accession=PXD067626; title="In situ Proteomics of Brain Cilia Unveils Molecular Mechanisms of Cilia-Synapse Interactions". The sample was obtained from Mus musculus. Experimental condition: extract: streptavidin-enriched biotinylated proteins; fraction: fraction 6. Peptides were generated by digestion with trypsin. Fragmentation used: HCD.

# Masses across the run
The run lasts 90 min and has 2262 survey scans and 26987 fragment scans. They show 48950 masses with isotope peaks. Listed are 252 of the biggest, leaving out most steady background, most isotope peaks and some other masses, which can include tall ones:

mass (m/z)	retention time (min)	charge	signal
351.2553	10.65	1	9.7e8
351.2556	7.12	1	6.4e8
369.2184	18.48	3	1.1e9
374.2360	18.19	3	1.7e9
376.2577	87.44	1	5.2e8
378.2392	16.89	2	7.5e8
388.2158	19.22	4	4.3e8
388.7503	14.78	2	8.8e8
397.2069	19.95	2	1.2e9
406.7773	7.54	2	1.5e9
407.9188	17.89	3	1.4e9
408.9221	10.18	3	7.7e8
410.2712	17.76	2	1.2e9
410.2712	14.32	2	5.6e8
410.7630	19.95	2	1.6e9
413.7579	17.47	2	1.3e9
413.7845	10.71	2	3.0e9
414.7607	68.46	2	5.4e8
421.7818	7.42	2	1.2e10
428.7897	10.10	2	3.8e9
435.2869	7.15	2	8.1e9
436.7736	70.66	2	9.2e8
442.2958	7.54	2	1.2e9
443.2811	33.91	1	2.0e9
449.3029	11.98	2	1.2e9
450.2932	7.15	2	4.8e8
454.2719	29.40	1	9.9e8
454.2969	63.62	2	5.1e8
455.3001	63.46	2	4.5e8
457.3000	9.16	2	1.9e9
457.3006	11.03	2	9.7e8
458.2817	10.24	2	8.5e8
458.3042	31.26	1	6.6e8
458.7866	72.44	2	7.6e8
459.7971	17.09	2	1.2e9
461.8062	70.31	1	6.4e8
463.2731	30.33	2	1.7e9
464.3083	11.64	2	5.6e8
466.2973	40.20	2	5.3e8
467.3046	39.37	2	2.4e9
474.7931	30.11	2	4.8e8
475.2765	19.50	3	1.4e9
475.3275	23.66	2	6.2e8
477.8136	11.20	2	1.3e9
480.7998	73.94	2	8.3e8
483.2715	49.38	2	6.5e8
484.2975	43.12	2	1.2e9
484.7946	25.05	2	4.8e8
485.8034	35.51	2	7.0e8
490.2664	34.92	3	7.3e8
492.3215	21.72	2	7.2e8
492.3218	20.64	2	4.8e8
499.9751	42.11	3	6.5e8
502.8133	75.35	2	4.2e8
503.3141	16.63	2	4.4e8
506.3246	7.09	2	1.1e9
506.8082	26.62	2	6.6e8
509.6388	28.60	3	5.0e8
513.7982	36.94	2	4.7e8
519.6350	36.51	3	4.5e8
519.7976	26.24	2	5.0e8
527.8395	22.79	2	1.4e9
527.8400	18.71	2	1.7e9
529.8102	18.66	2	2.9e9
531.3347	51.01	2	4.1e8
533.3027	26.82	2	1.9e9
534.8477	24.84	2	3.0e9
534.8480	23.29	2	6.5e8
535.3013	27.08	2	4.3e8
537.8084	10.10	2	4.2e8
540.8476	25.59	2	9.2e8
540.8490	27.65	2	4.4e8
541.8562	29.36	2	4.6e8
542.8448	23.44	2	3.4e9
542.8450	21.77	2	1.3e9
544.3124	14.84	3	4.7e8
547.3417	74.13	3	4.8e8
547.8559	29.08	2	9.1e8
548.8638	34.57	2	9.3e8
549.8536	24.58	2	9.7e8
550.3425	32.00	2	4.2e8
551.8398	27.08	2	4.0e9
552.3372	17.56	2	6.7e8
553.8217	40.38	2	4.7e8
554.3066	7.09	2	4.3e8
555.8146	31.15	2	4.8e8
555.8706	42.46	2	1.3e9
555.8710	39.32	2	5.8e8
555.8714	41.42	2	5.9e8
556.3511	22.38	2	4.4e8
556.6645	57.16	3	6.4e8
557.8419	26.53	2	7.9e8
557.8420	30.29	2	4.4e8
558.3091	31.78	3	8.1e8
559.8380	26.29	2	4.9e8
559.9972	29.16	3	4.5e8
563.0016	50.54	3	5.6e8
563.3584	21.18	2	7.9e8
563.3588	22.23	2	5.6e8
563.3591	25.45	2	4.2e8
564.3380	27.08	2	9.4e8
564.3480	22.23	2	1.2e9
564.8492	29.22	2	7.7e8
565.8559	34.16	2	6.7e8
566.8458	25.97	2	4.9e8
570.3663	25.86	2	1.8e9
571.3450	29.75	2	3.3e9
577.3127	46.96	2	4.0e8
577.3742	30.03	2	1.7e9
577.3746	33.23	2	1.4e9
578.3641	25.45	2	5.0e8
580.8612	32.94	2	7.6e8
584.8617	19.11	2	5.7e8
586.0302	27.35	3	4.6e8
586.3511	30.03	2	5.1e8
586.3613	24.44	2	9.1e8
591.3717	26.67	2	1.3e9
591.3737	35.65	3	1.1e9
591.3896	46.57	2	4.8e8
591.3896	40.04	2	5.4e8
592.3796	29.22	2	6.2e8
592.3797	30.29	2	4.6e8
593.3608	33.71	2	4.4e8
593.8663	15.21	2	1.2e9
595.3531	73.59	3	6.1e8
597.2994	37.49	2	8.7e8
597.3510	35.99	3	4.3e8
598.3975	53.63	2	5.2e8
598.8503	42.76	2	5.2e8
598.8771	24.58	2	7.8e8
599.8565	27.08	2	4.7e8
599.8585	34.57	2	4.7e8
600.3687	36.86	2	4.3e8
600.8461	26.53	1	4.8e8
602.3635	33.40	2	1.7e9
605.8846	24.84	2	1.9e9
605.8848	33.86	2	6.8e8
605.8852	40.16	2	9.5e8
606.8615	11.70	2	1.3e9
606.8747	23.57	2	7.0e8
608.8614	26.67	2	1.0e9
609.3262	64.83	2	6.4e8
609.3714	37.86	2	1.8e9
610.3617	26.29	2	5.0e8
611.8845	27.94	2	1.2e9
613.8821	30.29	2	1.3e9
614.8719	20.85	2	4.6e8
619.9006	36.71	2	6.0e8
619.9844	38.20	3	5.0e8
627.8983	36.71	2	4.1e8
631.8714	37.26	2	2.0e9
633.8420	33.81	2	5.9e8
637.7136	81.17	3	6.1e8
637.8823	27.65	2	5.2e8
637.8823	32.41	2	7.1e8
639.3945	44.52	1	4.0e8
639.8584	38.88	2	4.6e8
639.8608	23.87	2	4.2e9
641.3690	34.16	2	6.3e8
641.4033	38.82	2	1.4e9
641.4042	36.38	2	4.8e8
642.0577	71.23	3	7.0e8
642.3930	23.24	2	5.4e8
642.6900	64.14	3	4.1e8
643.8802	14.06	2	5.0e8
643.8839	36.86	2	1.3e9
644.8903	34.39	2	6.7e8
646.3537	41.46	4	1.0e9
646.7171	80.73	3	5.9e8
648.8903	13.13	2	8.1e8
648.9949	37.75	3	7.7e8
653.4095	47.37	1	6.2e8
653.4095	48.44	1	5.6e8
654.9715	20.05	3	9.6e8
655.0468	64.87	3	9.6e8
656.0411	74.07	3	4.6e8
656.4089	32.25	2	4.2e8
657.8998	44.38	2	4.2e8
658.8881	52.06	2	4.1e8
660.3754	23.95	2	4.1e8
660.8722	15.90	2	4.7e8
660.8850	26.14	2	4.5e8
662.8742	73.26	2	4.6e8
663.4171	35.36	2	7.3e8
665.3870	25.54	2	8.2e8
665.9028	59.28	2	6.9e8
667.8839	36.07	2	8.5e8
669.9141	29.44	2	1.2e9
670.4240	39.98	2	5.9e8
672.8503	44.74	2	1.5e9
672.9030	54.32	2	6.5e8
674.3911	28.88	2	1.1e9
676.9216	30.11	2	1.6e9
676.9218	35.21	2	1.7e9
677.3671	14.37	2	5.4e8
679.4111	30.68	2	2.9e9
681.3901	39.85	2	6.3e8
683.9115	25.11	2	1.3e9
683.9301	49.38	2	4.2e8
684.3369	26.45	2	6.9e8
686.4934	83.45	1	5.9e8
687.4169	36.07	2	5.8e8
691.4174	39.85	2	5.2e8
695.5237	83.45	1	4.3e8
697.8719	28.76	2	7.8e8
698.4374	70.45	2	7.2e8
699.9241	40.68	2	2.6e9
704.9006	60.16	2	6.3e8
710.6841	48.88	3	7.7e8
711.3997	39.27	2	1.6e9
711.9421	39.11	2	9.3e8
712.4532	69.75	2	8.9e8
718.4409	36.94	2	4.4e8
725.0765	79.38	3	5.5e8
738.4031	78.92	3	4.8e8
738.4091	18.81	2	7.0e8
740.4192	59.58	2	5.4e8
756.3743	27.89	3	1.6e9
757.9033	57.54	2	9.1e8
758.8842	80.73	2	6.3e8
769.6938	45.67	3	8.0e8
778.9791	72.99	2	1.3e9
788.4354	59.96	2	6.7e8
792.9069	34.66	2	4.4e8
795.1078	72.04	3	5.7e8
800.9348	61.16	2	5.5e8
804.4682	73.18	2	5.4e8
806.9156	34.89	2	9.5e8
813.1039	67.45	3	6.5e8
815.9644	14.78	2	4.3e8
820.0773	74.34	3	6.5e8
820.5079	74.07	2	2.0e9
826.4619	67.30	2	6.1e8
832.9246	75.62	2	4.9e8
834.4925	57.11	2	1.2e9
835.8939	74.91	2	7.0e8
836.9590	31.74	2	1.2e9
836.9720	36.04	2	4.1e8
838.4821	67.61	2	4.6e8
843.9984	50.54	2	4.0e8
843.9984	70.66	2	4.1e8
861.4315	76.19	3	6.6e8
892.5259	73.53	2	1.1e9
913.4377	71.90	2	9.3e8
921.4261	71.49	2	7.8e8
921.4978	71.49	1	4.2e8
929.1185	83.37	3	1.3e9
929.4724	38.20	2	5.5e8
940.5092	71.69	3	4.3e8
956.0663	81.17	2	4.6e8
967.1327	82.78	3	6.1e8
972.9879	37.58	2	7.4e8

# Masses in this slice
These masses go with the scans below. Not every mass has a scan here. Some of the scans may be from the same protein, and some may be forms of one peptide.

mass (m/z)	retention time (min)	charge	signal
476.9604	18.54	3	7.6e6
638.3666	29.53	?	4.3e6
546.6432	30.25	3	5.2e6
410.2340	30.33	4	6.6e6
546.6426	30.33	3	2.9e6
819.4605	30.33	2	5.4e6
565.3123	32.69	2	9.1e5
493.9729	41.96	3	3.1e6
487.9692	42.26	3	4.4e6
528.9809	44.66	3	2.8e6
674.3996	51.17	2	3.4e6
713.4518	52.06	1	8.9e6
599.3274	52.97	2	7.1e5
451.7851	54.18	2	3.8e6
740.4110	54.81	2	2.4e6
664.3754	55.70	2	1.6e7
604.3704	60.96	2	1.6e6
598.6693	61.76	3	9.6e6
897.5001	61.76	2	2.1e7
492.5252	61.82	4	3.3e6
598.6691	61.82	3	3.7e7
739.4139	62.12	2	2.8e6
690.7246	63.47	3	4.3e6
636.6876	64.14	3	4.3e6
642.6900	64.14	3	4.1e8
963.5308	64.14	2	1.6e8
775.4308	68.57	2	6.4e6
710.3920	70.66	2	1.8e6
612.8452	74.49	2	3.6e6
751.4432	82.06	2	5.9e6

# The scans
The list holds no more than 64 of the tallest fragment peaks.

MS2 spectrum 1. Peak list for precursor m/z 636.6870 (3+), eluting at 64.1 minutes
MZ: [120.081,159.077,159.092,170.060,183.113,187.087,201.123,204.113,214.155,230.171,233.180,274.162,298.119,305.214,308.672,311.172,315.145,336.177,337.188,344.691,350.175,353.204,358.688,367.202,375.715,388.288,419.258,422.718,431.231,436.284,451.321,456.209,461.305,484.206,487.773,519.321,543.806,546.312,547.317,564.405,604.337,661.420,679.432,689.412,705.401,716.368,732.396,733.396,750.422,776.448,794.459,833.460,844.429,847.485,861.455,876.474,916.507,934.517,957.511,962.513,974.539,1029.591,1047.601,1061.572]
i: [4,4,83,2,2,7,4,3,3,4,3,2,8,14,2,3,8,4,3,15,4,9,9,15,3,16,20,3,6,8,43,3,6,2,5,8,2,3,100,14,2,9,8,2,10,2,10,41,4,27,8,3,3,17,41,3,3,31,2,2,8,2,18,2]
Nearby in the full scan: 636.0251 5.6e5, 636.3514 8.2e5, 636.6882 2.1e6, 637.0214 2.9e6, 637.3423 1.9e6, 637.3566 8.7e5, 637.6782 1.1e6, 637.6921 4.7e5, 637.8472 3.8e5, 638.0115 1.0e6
Best match: (+304.21)-NQWQLSAD(-18.01)DLK(+304.21)
P(correct): 70%
Other possibilities: (+304.21)-NQWQLSADD(-18.01)LK(+304.21) - 15%; other - 15%
The peaks do not settle the modification site.
What each peak is for the first candidate:
mz,ion
451.321,y1
564.405,y2
679.432,y3
776.448,y4
847.485,y5
934.517,y6
1047.601,y7
419.258,b1
547.317,b2
733.396,b3
861.455,b4
974.539,b5
1061.572,b6
661.420,y3-18
916.507,y6-18
1029.591,y7-18
716.368,b3-17
844.429,b4-17
957.511,b5-17
519.321,a2
705.401,a3
833.460,a4
159.077,internal SA
183.113,internal LS-18
201.123,internal LS
315.145,internal QW
159.092,immonium W
305.214,whole tag

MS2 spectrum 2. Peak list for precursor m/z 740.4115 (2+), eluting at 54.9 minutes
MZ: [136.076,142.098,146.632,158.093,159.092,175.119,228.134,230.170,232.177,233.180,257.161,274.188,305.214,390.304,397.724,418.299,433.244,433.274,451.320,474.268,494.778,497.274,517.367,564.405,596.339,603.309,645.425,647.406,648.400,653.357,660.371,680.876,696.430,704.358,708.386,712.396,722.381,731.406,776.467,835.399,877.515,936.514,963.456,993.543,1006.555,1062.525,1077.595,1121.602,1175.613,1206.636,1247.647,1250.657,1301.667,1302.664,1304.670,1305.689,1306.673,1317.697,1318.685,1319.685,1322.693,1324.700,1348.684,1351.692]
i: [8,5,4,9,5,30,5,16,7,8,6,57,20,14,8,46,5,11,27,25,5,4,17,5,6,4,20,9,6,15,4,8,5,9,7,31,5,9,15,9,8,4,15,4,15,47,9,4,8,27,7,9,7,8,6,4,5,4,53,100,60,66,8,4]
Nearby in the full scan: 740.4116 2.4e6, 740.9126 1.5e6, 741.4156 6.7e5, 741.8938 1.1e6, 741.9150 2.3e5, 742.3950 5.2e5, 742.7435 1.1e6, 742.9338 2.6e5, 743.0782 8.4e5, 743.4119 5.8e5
Best match: (+304.21)-IVQMTEAEVR
P(correct): 99%
What each peak is:
mz,ion
175.119,y1
274.188,y2
474.268,y4
603.309,y5
704.358,y6
835.399,y7
963.456,y8
1062.525,y9
418.299,b1
517.367,b2
645.425,b3
776.467,b4
877.515,b5
1006.555,b6
1077.595,b7
1206.636,b8
158.093,y1-17
257.161,y2-17
390.304,a1
731.406,prec-18^2+
305.214,whole tag

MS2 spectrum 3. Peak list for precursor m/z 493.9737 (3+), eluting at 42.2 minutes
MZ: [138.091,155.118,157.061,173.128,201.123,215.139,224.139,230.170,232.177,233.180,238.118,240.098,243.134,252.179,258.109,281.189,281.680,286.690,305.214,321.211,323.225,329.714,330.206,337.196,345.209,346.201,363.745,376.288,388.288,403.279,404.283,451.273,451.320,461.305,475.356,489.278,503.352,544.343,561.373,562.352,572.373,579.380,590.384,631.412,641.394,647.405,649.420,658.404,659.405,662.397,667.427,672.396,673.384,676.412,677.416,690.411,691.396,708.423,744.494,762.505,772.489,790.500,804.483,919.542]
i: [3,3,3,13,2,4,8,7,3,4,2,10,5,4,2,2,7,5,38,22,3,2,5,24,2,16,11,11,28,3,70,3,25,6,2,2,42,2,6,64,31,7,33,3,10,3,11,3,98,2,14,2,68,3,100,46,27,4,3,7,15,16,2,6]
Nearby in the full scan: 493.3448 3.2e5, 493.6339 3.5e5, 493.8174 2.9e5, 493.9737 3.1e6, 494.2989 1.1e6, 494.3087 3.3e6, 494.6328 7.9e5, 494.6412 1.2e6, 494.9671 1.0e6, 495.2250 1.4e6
Best match: unassigned

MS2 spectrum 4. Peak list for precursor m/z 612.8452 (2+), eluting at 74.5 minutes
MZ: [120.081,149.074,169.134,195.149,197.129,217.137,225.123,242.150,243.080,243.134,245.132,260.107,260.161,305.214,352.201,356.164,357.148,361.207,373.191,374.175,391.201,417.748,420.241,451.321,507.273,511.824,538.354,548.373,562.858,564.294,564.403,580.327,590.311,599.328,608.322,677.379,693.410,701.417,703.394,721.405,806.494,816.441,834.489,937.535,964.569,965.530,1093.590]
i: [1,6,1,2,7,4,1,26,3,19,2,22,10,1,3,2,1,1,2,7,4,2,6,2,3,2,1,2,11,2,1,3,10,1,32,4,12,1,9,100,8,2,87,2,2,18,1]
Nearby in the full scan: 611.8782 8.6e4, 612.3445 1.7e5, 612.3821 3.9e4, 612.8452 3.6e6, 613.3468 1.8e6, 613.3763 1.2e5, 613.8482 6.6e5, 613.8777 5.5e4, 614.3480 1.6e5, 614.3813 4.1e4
Best match: (+304.21)-DSTLIMQL
P(correct): 99%
What each peak is:
mz,ion
260.161,y2
391.201,y3
420.241,b1
507.273,b2
608.322,b3
721.405,b4
834.489,b5
965.530,b6
1093.590,b7
242.150,y2-18
243.134,y2-17
373.191,y3-18
374.175,y3-17
590.311,b3-18
703.394,b4-18
580.327,a3
693.410,a4
806.494,a5
937.535,a6
217.137,internal IM-28
245.132,internal IM
260.107,internal MQ
305.214,whole tag

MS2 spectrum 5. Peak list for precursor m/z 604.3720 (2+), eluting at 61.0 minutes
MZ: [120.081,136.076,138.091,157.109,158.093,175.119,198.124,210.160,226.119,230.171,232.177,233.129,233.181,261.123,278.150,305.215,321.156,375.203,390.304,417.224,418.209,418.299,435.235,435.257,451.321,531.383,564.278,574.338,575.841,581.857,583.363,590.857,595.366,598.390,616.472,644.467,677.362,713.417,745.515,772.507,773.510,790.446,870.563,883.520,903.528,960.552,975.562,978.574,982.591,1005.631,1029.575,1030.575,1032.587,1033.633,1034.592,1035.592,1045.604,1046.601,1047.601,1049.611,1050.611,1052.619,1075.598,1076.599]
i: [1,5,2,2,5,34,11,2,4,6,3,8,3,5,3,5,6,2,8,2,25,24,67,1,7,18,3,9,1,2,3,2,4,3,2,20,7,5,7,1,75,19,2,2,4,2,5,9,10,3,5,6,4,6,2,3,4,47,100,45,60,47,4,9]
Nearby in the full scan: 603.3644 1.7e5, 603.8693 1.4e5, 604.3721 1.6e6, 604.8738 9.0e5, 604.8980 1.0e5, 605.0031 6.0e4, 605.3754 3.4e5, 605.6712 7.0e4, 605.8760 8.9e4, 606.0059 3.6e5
Best match: (+304.21)-ILLEPYR
P(correct): 99%
What each peak is:
mz,ion
175.119,y1
435.235,y3
564.278,y4
677.362,y5
790.446,y6
418.299,b1
531.383,b2
644.467,b3
773.510,b4
870.563,b5
1033.633,b6
157.109,y1-18
158.093,y1-17
321.156,y2-17
417.224,y3-18
418.209,y3-17
390.304,a1
616.472,a3
745.515,a4
1005.631,a6
595.366,prec-18^2+
233.129,internal PY-28
261.123,internal PY
136.076,immonium Y
305.215,whole tag

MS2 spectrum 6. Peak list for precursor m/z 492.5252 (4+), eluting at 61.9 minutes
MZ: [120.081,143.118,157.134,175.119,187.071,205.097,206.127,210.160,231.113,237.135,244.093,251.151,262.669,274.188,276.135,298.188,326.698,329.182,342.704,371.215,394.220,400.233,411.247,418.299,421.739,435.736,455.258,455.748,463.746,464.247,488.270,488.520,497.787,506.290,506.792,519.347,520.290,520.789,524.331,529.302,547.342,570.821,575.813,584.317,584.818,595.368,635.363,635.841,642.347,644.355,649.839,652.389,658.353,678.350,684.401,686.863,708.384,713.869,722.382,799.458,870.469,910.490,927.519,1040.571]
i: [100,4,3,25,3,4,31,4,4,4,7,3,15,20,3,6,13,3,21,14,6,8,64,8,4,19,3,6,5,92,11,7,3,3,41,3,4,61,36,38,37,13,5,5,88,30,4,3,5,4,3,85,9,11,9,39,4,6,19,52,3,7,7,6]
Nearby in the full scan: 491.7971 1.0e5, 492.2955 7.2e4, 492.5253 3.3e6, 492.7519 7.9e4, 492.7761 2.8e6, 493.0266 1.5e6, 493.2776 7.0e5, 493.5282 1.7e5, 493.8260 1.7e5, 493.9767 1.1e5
Best match: (+304.21)-LEHGEGLQFGAIHVR
P(correct): 99%
What each peak is:
mz,ion
175.119,y1
274.188,y2
411.247,y3
206.127,y3^2+
524.331,y4
262.669,y4^2+
595.368,y5
298.188,y5^2+
652.389,y6
326.698,y6^2+
799.458,y7
400.233,y7^2+
927.519,y8
642.347,y12^2+
418.299,b1
547.342,b2
684.401,b3
342.704,b3^2+
371.215,b4^2+
870.469,b5
435.736,b5^2+
464.247,b6^2+
1040.571,b7
520.789,b7^2+
584.818,b8^2+
658.353,b9^2+
686.863,b10^2+
722.382,b11^2+
394.220,y3-17
635.363,y6-17
910.490,y8-17
455.748,y8-17^2+
575.813,b8-18^2+
649.839,b9-17^2+
678.350,b10-17^2+
713.869,b11-17^2+
519.347,a2
488.270,prec-17^4+
187.071,internal GE
205.097,internal FG
237.135,internal HV
244.093,internal GEG
251.151,internal IH
276.135,internal QF
120.081,immonium F
488.520,prec-17^4+ 13C

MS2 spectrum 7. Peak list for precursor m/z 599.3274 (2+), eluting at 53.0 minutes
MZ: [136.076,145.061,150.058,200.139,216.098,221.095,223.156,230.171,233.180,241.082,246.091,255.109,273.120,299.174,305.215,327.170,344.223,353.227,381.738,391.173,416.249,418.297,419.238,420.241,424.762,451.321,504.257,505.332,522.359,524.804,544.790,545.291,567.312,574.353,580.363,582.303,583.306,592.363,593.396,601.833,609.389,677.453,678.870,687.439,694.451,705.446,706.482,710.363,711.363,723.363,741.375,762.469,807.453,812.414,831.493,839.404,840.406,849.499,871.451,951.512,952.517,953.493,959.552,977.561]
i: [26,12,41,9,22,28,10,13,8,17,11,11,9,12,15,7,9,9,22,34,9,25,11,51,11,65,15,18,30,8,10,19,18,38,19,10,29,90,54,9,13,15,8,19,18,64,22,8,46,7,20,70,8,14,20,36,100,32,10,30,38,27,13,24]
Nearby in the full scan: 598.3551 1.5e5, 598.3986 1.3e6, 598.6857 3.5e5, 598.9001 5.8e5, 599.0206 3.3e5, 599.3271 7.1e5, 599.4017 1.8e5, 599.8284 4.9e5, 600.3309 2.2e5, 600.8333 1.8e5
Best match: (+304.21)-ISSLGSQAM
P(correct): 99%
What each peak is:
mz,ion
150.058,y1
221.095,y2
418.297,b1
505.332,b2
592.363,b3
705.446,b4
762.469,b5
849.499,b6
977.561,b7
574.353,b3-18
687.439,b4-18
831.493,b6-18
959.552,b7-18
677.453,a4
255.109,internal GSQ-18
273.120,internal GSQ
305.215,whole tag

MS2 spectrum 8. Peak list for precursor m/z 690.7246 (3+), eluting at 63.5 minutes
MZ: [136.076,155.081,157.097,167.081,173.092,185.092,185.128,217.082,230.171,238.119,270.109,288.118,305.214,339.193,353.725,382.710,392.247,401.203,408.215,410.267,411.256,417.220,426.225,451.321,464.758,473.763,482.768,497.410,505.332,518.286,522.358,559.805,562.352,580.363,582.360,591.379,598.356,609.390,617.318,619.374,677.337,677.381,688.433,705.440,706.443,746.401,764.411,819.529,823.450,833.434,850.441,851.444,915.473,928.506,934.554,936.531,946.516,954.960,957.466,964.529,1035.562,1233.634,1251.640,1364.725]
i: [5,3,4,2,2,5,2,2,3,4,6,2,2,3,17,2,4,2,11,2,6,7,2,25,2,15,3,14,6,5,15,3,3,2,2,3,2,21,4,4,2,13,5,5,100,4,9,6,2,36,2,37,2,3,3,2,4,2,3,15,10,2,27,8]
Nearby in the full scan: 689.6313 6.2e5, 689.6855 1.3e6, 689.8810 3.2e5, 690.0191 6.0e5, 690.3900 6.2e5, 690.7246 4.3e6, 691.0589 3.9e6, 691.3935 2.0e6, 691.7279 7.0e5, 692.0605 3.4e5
Best match: (+304.21)-SLGDSSLATDLPSAK(+304.21)
P(correct): 99%
What each peak is:
mz,ion
451.321,y1
522.358,y2
609.390,y3
706.443,y4
353.725,y4^2+
819.529,y5
410.267,y5^2+
934.554,y6
392.247,b1
505.332,b2
562.352,b3
677.381,b4
764.411,b5
851.444,b6
964.529,b7
1035.562,b8
1251.640,b10
1364.725,b11
591.379,y3-18
688.433,y4-18
746.401,b5-18
833.434,b6-18
946.516,b7-18
1233.634,b10-18
823.450,a6
936.531,a7
155.081,internal AT-18
157.097,internal PS-28
167.081,internal PS-18
173.092,internal AT
185.092,internal PS
185.128,internal LA
217.082,internal TD
270.109,internal ATD-18
288.118,internal ATD
401.203,internal LATD
305.214,whole tag

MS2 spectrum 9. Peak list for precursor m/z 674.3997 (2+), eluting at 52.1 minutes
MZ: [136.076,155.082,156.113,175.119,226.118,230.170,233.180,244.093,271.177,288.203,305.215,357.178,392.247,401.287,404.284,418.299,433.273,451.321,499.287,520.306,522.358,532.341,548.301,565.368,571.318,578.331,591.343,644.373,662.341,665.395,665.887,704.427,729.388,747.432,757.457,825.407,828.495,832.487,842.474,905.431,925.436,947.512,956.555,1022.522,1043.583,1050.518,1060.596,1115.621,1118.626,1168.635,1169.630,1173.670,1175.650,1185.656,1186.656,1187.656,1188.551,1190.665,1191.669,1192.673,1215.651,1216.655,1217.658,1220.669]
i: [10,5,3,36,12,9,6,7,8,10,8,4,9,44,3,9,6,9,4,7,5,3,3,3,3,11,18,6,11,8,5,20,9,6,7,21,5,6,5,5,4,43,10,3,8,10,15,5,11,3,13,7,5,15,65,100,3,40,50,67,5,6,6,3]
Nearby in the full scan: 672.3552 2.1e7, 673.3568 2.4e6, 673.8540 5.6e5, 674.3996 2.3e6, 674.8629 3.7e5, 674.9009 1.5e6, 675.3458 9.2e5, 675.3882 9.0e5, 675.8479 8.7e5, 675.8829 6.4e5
Best match: (+304.21)-SQAIQDIIR
P(correct): 99%
What each peak is:
mz,ion
175.119,y1
288.203,y2
401.287,y3
644.373,y5
757.457,y6
828.495,y7
956.555,y8
392.247,b1
520.306,b2
591.343,b3
704.427,b4
832.487,b5
947.512,b6
1060.596,b7
271.177,y2-17
499.287,y4-17
665.395,prec-18^2+
665.887,prec-17^2+
357.178,internal IQD
305.215,whole tag

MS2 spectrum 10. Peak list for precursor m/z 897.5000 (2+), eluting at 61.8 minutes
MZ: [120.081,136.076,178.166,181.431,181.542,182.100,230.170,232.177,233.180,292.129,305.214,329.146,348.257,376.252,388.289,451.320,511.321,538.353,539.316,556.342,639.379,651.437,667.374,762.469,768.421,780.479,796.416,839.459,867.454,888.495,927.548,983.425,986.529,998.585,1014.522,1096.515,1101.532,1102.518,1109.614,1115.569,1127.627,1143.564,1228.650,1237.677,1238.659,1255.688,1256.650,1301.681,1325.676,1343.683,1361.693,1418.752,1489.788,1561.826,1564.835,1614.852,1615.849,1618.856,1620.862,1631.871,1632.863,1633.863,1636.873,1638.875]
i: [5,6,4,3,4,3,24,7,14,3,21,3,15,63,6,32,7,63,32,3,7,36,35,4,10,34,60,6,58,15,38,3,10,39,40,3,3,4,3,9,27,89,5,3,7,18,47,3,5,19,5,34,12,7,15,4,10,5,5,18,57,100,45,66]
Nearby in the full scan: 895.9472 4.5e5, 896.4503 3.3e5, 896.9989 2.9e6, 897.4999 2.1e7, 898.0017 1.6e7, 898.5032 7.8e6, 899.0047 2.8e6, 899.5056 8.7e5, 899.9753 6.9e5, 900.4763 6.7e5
Best match: (+304.21)-AYQEAFEISK(+304.21)
P(correct): 99%
What each peak is:
mz,ion
451.320,y1
538.353,y2
651.437,y3
780.479,y4
927.548,y5
998.585,y6
1127.627,y7
1255.688,y8
1418.752,y9
376.252,b1
539.316,b2
667.374,b3
796.416,b4
867.454,b5
1014.522,b6
1143.564,b7
1256.650,b8
1343.683,b9
762.469,y4-18
1109.614,y7-18
1237.677,y8-18
1325.676,b9-18
348.257,a1
511.321,a2
639.379,a3
768.421,a4
839.459,a5
986.529,a6
1115.569,a7
1228.650,a8
888.495,prec-18^2+
292.129,internal YQ
329.146,internal QEA
120.081,immonium F
136.076,immonium Y
305.214,whole tag

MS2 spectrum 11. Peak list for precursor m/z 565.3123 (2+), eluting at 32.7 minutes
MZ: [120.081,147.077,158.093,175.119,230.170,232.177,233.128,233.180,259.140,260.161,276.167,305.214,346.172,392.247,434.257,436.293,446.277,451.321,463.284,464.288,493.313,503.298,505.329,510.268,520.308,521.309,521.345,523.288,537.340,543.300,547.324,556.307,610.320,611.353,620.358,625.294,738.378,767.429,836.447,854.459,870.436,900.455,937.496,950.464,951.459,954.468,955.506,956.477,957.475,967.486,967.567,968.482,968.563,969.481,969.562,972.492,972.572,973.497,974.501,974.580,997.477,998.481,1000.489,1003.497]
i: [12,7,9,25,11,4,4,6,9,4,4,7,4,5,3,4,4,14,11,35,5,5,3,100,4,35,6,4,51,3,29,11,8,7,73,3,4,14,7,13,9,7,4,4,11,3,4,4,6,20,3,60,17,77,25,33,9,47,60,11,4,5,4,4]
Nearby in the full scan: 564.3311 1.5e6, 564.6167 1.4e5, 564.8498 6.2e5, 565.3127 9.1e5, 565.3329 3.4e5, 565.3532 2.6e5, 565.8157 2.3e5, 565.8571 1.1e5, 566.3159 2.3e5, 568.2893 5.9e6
Best match: (+304.21)-SLDFSTR
P(correct): 99%
What each peak is:
mz,ion
175.119,y1
276.167,y2
510.268,y4
625.294,y5
738.378,y6
392.247,b1
505.329,b2
620.358,b3
767.429,b4
854.459,b5
955.506,b6
158.093,y1-17
259.140,y2-17
346.172,y3-17
836.447,b5-18
937.496,b6-18
556.307,prec-18^2+
120.081,immonium F
305.214,whole tag

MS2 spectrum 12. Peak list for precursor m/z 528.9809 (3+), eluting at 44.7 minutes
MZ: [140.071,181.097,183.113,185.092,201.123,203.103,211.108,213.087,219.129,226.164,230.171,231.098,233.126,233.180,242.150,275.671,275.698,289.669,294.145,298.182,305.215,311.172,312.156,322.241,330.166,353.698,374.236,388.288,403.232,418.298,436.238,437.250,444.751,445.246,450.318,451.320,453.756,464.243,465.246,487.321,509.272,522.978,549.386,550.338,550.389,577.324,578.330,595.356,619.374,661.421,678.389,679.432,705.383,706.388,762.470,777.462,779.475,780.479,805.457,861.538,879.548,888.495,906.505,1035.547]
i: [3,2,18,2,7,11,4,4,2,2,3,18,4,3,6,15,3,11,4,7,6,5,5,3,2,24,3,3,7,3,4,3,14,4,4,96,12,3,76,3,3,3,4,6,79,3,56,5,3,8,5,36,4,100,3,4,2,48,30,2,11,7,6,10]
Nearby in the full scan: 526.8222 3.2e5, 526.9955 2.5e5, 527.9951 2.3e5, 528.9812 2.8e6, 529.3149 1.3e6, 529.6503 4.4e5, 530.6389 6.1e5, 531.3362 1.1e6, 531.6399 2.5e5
Best match: (+304.21)-C(+57.02)IQVTEVK(+304.21)
P(correct): 99%
What each peak is:
mz,ion
451.320,y1
226.164,y1^2+
550.389,y2
275.698,y2^2+
679.432,y3
780.479,y4
879.548,y5
374.236,y7^3+
465.246,b1
578.330,b2
706.388,b3
805.457,b4
906.505,b5
1035.547,b6
661.421,y3-18
762.470,y4-18
861.538,y5-18
888.495,b5-18
437.250,a1
550.338,a2
678.389,a3
777.462,a4
522.978,prec-18^3+
183.113,internal VT-18
201.123,internal VT
203.103,internal TE-28
213.087,internal TE-18
231.098,internal TE
242.150,internal IQ
312.156,internal VTE-18
330.166,internal VTE
305.215,whole tag

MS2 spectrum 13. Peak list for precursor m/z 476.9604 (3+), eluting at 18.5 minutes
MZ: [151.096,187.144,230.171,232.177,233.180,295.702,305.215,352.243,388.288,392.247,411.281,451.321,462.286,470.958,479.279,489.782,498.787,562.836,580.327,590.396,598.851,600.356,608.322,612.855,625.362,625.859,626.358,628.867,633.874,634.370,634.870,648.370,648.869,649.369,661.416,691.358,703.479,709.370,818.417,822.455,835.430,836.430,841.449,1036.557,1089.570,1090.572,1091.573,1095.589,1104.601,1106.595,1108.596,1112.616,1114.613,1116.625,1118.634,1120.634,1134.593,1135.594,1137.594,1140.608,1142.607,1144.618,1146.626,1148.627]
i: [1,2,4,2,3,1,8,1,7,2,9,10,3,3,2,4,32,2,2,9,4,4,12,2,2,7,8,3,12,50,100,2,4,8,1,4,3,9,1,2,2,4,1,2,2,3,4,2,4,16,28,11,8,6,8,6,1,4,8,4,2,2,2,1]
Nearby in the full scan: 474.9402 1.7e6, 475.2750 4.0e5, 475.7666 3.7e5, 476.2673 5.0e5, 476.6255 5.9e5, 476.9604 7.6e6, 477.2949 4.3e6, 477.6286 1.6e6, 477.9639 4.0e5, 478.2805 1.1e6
Best match: (+304.21)-SSETLRK(+304.21)
P(correct): 99%
What each peak is:
mz,ion
451.321,y1
411.281,y4^2+
392.247,b1
479.279,b2
608.322,b3
709.370,b4
822.455,b5
489.782,b6^2+
590.396,y2-17
295.702,y2-17^2+
703.479,y3-17
352.243,y3-17^2+
691.358,b4-18
580.327,a3
470.958,prec-18^3+
305.215,whole tag

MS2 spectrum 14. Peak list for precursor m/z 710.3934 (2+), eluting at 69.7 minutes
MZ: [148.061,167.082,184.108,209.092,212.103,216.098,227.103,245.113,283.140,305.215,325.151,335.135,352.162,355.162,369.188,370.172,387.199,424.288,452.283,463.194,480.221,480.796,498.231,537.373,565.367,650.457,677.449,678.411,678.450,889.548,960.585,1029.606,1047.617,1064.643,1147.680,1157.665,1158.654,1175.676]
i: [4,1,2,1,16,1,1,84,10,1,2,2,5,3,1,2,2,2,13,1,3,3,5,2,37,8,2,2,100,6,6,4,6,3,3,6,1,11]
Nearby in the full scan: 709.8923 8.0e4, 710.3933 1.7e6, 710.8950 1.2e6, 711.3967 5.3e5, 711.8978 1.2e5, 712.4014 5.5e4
Best match: (+304.21)-FLIPNASQPE
P(correct): 99%
What each peak is:
mz,ion
148.061,y1
245.113,y2
452.283,b1
565.367,b2
678.450,b3
889.548,b5
960.585,b6
1047.617,b7
1175.676,b8
227.103,y2-18
355.162,y3-18
1029.606,b7-18
1157.665,b8-18
1158.654,b8-17
424.288,a1
537.373,a2
650.457,a3
1147.680,a8
184.108,internal PN-28
212.103,internal PN
216.098,internal SQ
283.140,internal PNA
370.172,internal PNAS
498.231,internal PNASQ
305.215,whole tag

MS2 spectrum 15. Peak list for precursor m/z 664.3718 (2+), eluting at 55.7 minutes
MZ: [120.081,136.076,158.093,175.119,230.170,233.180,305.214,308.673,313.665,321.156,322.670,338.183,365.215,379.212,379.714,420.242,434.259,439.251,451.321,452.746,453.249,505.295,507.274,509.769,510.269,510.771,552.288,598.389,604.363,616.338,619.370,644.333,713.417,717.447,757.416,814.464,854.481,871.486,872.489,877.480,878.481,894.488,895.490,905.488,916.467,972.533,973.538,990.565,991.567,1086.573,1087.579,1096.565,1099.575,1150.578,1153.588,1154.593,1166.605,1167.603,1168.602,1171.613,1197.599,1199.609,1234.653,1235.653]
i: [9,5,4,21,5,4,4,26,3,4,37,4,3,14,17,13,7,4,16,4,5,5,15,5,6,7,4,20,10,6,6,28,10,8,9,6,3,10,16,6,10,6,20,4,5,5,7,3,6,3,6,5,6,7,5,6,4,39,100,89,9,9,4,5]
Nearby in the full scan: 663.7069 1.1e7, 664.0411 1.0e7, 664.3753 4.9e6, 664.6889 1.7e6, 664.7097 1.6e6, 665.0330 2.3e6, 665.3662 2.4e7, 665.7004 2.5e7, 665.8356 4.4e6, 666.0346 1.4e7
Best match: (+304.21)-EAVLC(+57.02)LYR
P(correct): 90%
What each peak is:
mz,ion
175.119,y1
338.183,y2
894.488,y7
434.259,b1
505.295,b2
604.363,b3
717.447,b4
877.480,b5
990.565,b6
158.093,y1-17
321.156,y2-17
136.076,immonium Y
305.214,whole tag

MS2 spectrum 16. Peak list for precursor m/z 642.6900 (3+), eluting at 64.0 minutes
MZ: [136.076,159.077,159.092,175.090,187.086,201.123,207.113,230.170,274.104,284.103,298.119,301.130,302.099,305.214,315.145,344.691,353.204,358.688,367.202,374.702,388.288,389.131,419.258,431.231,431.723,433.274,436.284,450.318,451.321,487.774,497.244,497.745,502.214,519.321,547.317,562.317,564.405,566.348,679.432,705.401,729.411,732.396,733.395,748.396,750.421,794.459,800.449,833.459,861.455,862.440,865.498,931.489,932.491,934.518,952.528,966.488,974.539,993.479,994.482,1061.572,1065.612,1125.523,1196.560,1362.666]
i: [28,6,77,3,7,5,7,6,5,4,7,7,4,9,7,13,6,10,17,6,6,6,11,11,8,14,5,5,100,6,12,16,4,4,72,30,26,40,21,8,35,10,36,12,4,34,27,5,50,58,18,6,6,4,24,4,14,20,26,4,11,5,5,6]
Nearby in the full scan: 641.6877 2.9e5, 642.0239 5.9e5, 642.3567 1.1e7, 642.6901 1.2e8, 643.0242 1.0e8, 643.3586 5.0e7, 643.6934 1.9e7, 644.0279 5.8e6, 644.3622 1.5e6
Best match: (+304.21)-NQWQLSADDLK(+304.21)
P(correct): 99%
What each peak is:
mz,ion
451.321,y1
564.405,y2
679.432,y3
794.459,y4
865.498,y5
952.528,y6
1065.612,y7
419.258,b1
547.317,b2
733.395,b3
861.455,b4
974.539,b5
1061.572,b6
1362.666,b9
934.518,y6-18
519.321,a2
705.401,a3
833.459,a4
159.077,internal SA
201.123,internal LS
274.104,internal SAD
302.099,internal ADD
315.145,internal QW
389.131,internal SADD
159.092,immonium W
305.214,whole tag

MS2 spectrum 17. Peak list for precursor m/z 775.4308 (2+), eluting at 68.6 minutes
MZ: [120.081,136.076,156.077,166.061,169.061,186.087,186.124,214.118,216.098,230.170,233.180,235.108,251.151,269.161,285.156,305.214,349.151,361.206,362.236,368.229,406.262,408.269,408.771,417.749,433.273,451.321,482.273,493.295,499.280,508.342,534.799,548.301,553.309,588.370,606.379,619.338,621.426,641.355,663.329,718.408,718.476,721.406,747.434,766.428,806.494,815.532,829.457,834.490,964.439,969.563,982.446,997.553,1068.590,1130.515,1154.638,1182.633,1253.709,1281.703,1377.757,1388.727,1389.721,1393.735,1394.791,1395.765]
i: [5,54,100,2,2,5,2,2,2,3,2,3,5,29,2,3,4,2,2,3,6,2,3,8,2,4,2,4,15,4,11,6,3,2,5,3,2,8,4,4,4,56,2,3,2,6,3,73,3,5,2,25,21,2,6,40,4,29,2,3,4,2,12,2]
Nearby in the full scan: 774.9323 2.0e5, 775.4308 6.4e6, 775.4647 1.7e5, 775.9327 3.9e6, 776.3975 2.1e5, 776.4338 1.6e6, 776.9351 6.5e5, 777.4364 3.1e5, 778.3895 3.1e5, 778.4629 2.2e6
Best match: (+304.21)-TSLDLYANVIH
P(correct): 99%
What each peak is:
mz,ion
156.077,y1
269.161,y2
368.229,y3
482.273,y4
553.309,y5
829.457,y7
406.262,b1
493.295,b2
606.379,b3
721.406,b4
834.490,b5
997.553,b6
1068.590,b7
1182.633,b8
1281.703,b9
1394.791,b10
251.151,y2-18
588.370,b3-18
1377.757,b10-17
806.494,a5
969.563,a6
1154.638,a8
1253.709,a9
766.428,prec-18^2+
186.087,internal AN
186.124,internal NV-28
214.118,internal NV
235.108,internal YA
285.156,internal ANV
349.151,internal YAN
136.076,immonium Y
305.214,whole tag

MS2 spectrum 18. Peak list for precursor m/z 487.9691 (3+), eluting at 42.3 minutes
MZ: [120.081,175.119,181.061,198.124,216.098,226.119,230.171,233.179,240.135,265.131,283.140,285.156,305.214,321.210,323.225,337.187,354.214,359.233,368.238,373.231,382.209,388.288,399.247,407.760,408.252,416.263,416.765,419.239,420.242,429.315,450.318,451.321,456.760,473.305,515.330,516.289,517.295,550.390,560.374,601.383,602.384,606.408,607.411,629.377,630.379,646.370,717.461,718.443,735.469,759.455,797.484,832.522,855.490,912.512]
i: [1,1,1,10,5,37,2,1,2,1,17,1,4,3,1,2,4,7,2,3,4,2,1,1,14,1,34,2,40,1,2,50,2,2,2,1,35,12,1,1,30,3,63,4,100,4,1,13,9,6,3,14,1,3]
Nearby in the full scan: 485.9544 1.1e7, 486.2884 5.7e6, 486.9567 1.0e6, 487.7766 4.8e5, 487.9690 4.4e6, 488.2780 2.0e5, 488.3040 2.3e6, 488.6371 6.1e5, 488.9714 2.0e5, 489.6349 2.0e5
Best match: (+304.21)-DPLPQGVK(+304.21)
P(correct): 99%
What each peak is:
mz,ion
451.321,y1
550.390,y2
607.411,y3
735.469,y4
368.238,y4^2+
832.522,y5
416.765,y5^2+
473.305,y6^2+
420.242,b1
517.295,b2
630.379,b3
855.490,b5
912.512,b6
717.461,y4-18
718.443,y4-17
408.252,y5-17^2+
602.384,a3
198.124,internal PQ-28
226.119,internal PQ
283.140,internal PQG
285.156,internal QGV
382.209,internal PQGV
305.214,whole tag

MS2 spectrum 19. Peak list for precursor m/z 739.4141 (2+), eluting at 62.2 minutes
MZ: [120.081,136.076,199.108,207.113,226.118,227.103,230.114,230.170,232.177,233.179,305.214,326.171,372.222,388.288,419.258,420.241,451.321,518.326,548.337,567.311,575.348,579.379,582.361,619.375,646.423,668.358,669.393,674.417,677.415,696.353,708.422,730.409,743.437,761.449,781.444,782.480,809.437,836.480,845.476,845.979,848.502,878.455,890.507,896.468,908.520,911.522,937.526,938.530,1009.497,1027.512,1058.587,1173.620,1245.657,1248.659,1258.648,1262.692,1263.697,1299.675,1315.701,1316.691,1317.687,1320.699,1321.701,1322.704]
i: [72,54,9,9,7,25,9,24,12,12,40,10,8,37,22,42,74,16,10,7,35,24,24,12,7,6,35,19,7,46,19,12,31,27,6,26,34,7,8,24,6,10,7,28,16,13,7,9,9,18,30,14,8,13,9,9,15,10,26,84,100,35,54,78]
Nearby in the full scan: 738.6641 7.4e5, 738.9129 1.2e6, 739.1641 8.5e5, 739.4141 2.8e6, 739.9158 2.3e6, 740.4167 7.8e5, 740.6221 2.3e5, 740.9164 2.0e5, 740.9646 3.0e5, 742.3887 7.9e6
Best match: (+304.21)-DFELSMK(+304.21)
P(correct): 99%
What each peak is:
mz,ion
451.321,y1
582.361,y2
669.393,y3
782.480,y4
911.522,y5
1058.587,y6
420.241,b1
567.311,b2
696.353,b3
809.437,b4
896.468,b5
1027.512,b6
878.455,b5-18
1009.497,b6-18
668.358,a3
781.444,a4
730.409,prec-18^2+
120.081,immonium F
305.214,whole tag

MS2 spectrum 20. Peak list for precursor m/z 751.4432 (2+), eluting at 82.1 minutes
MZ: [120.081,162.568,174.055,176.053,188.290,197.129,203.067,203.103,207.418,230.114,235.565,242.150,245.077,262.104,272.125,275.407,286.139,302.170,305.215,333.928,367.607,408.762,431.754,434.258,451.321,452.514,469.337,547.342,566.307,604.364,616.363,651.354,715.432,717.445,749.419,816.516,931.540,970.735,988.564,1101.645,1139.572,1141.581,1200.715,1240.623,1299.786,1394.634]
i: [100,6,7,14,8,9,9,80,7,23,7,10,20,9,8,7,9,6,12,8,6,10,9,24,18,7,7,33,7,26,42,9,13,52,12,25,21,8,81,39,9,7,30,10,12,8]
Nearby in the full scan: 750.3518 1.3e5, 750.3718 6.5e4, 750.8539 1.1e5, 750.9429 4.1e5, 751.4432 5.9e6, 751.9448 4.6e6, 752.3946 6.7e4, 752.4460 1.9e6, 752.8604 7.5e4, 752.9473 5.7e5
Best match: (+304.21)-LGELVDGLVVPS
P(correct): 98%
What each peak is:
mz,ion
203.103,y2
302.170,y3
604.364,b3
717.445,b4
816.516,b5
931.540,b6
988.564,b7
1101.645,b8
1200.715,b9
1299.786,b10
197.129,internal VP
272.125,internal VDG
286.139,internal DGL
305.215,whole tag

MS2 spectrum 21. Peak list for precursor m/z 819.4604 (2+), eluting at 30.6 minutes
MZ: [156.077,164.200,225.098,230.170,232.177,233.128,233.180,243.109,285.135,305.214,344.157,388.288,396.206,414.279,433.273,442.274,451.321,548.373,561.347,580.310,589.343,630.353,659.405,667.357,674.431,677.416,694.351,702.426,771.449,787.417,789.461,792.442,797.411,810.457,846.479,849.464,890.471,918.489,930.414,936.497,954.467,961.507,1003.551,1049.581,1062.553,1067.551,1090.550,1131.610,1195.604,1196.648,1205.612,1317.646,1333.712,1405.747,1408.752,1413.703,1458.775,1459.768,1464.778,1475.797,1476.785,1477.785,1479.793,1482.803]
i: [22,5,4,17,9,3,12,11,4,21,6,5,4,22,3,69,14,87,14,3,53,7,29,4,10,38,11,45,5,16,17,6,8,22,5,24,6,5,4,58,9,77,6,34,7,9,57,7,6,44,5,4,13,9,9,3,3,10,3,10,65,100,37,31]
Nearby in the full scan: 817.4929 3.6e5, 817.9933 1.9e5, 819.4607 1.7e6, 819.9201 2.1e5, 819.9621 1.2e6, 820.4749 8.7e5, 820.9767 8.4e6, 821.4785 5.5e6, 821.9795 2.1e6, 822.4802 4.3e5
Best match: (+304.21)-HFISGDEPK(+304.21)
P(correct): 99%
What each peak is:
mz,ion
451.321,y1
548.373,y2
677.416,y3
792.442,y4
849.464,y5
936.497,y6
1049.581,y7
1196.648,y8
442.274,b1
589.343,b2
702.426,b3
789.461,b4
846.479,b5
961.507,b6
1090.550,b7
659.405,y3-18
918.489,y6-18
771.449,b4-18
414.279,a1
561.347,a2
674.431,a3
1062.553,a7
810.457,prec-18^2+
305.214,whole tag

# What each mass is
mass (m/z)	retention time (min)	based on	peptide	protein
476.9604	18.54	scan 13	(+304.21)-SSETLRK(+304.21)	Cnp
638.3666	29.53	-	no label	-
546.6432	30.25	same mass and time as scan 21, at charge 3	(+304.21)-HFISGDEPK(+304.21)	Cnp
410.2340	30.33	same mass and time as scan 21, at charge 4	(+304.21)-HFISGDEPK(+304.21)	Cnp
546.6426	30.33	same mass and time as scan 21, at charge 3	(+304.21)-HFISGDEPK(+304.21)	Cnp
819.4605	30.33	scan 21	(+304.21)-HFISGDEPK(+304.21)	Cnp
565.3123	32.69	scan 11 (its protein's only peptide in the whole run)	(+304.21)-SLDFSTR	Shc3 (rests on one peptide)
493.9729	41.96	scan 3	no label	-
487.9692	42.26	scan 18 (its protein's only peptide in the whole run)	(+304.21)-DPLPQGVK(+304.21)	Palm (rests on one peptide)
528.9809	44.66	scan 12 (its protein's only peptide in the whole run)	(+304.21)-C(+57.02)IQVTEVK(+304.21)	Baiap3 (rests on one peptide)
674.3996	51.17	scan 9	(+304.21)-SQAIQDIIR	Idh3g
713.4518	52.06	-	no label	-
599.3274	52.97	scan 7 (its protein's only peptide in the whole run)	(+304.21)-ISSLGSQAM	Bcr (rests on one peptide)
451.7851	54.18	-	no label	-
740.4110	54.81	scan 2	(+304.21)-IVQMTEAEVR	Ppp1cb
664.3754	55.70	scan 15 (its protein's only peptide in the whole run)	(+304.21)-EAVLC(+57.02)LYR	Predicted gene, 55359 (A0A2I3BQS8) (rests on one peptide)
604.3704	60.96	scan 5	(+304.21)-ILLEPYR	Ggps1
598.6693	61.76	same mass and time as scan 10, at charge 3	(+304.21)-AYQEAFEISK(+304.21)	Ywhaz (or a close relative)
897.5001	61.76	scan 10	(+304.21)-AYQEAFEISK(+304.21)	Ywhaz (or a close relative)
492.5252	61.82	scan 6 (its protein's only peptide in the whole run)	(+304.21)-LEHGEGLQFGAIHVR	Haghl (rests on one peptide)
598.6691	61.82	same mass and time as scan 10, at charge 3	(+304.21)-AYQEAFEISK(+304.21)	Ywhaz (or a close relative)
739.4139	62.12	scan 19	(+304.21)-DFELSMK(+304.21)	Plcl1
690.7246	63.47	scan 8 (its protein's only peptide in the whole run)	(+304.21)-SLGDSSLATDLPSAK(+304.21)	Ank2 (or a close relative) (rests on one peptide)
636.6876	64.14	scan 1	(+304.21)-NQWQLSAD(-18.01)DLK(+304.21) (site uncertain)	Cnp
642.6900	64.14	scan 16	(+304.21)-NQWQLSADDLK(+304.21)	Cnp
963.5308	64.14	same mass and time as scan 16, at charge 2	(+304.21)-NQWQLSADDLK(+304.21)	Cnp
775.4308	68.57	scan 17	(+304.21)-TSLDLYANVIH	Idh3g
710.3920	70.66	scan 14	(+304.21)-FLIPNASQPE	Ywhaz
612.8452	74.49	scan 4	(+304.21)-DSTLIMQL	Ywhaz (or a close relative)
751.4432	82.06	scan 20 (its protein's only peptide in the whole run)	(+304.21)-LGELVDGLVVPS	Vps52 (rests on one peptide)

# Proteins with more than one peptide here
- Scans 1, 13, 16 and 21: 3 peptides of 2',3'-cyclic-nucleotide 3'-phosphodiesterase (Cnp, P16330). These scans cover residues 164-174, 197-203 and 224-232 of its 420 residues.
- Scans 4, 10 and 14: 3 peptides of 14-3-3 protein zeta/delta (Ywhaz, P63101). These scans cover residues 104-113, 148-157 and 213-220 of its 245 residues. 2 of the peptides could also come from a close relative.
- Scans 9 and 17: 2 peptides of Isocitrate dehydrogenase [NAD] subunit gamma 1, mitochondrial (Idh3g, P70404). These scans cover residues 137-147 and 373-381 of its 393 residues.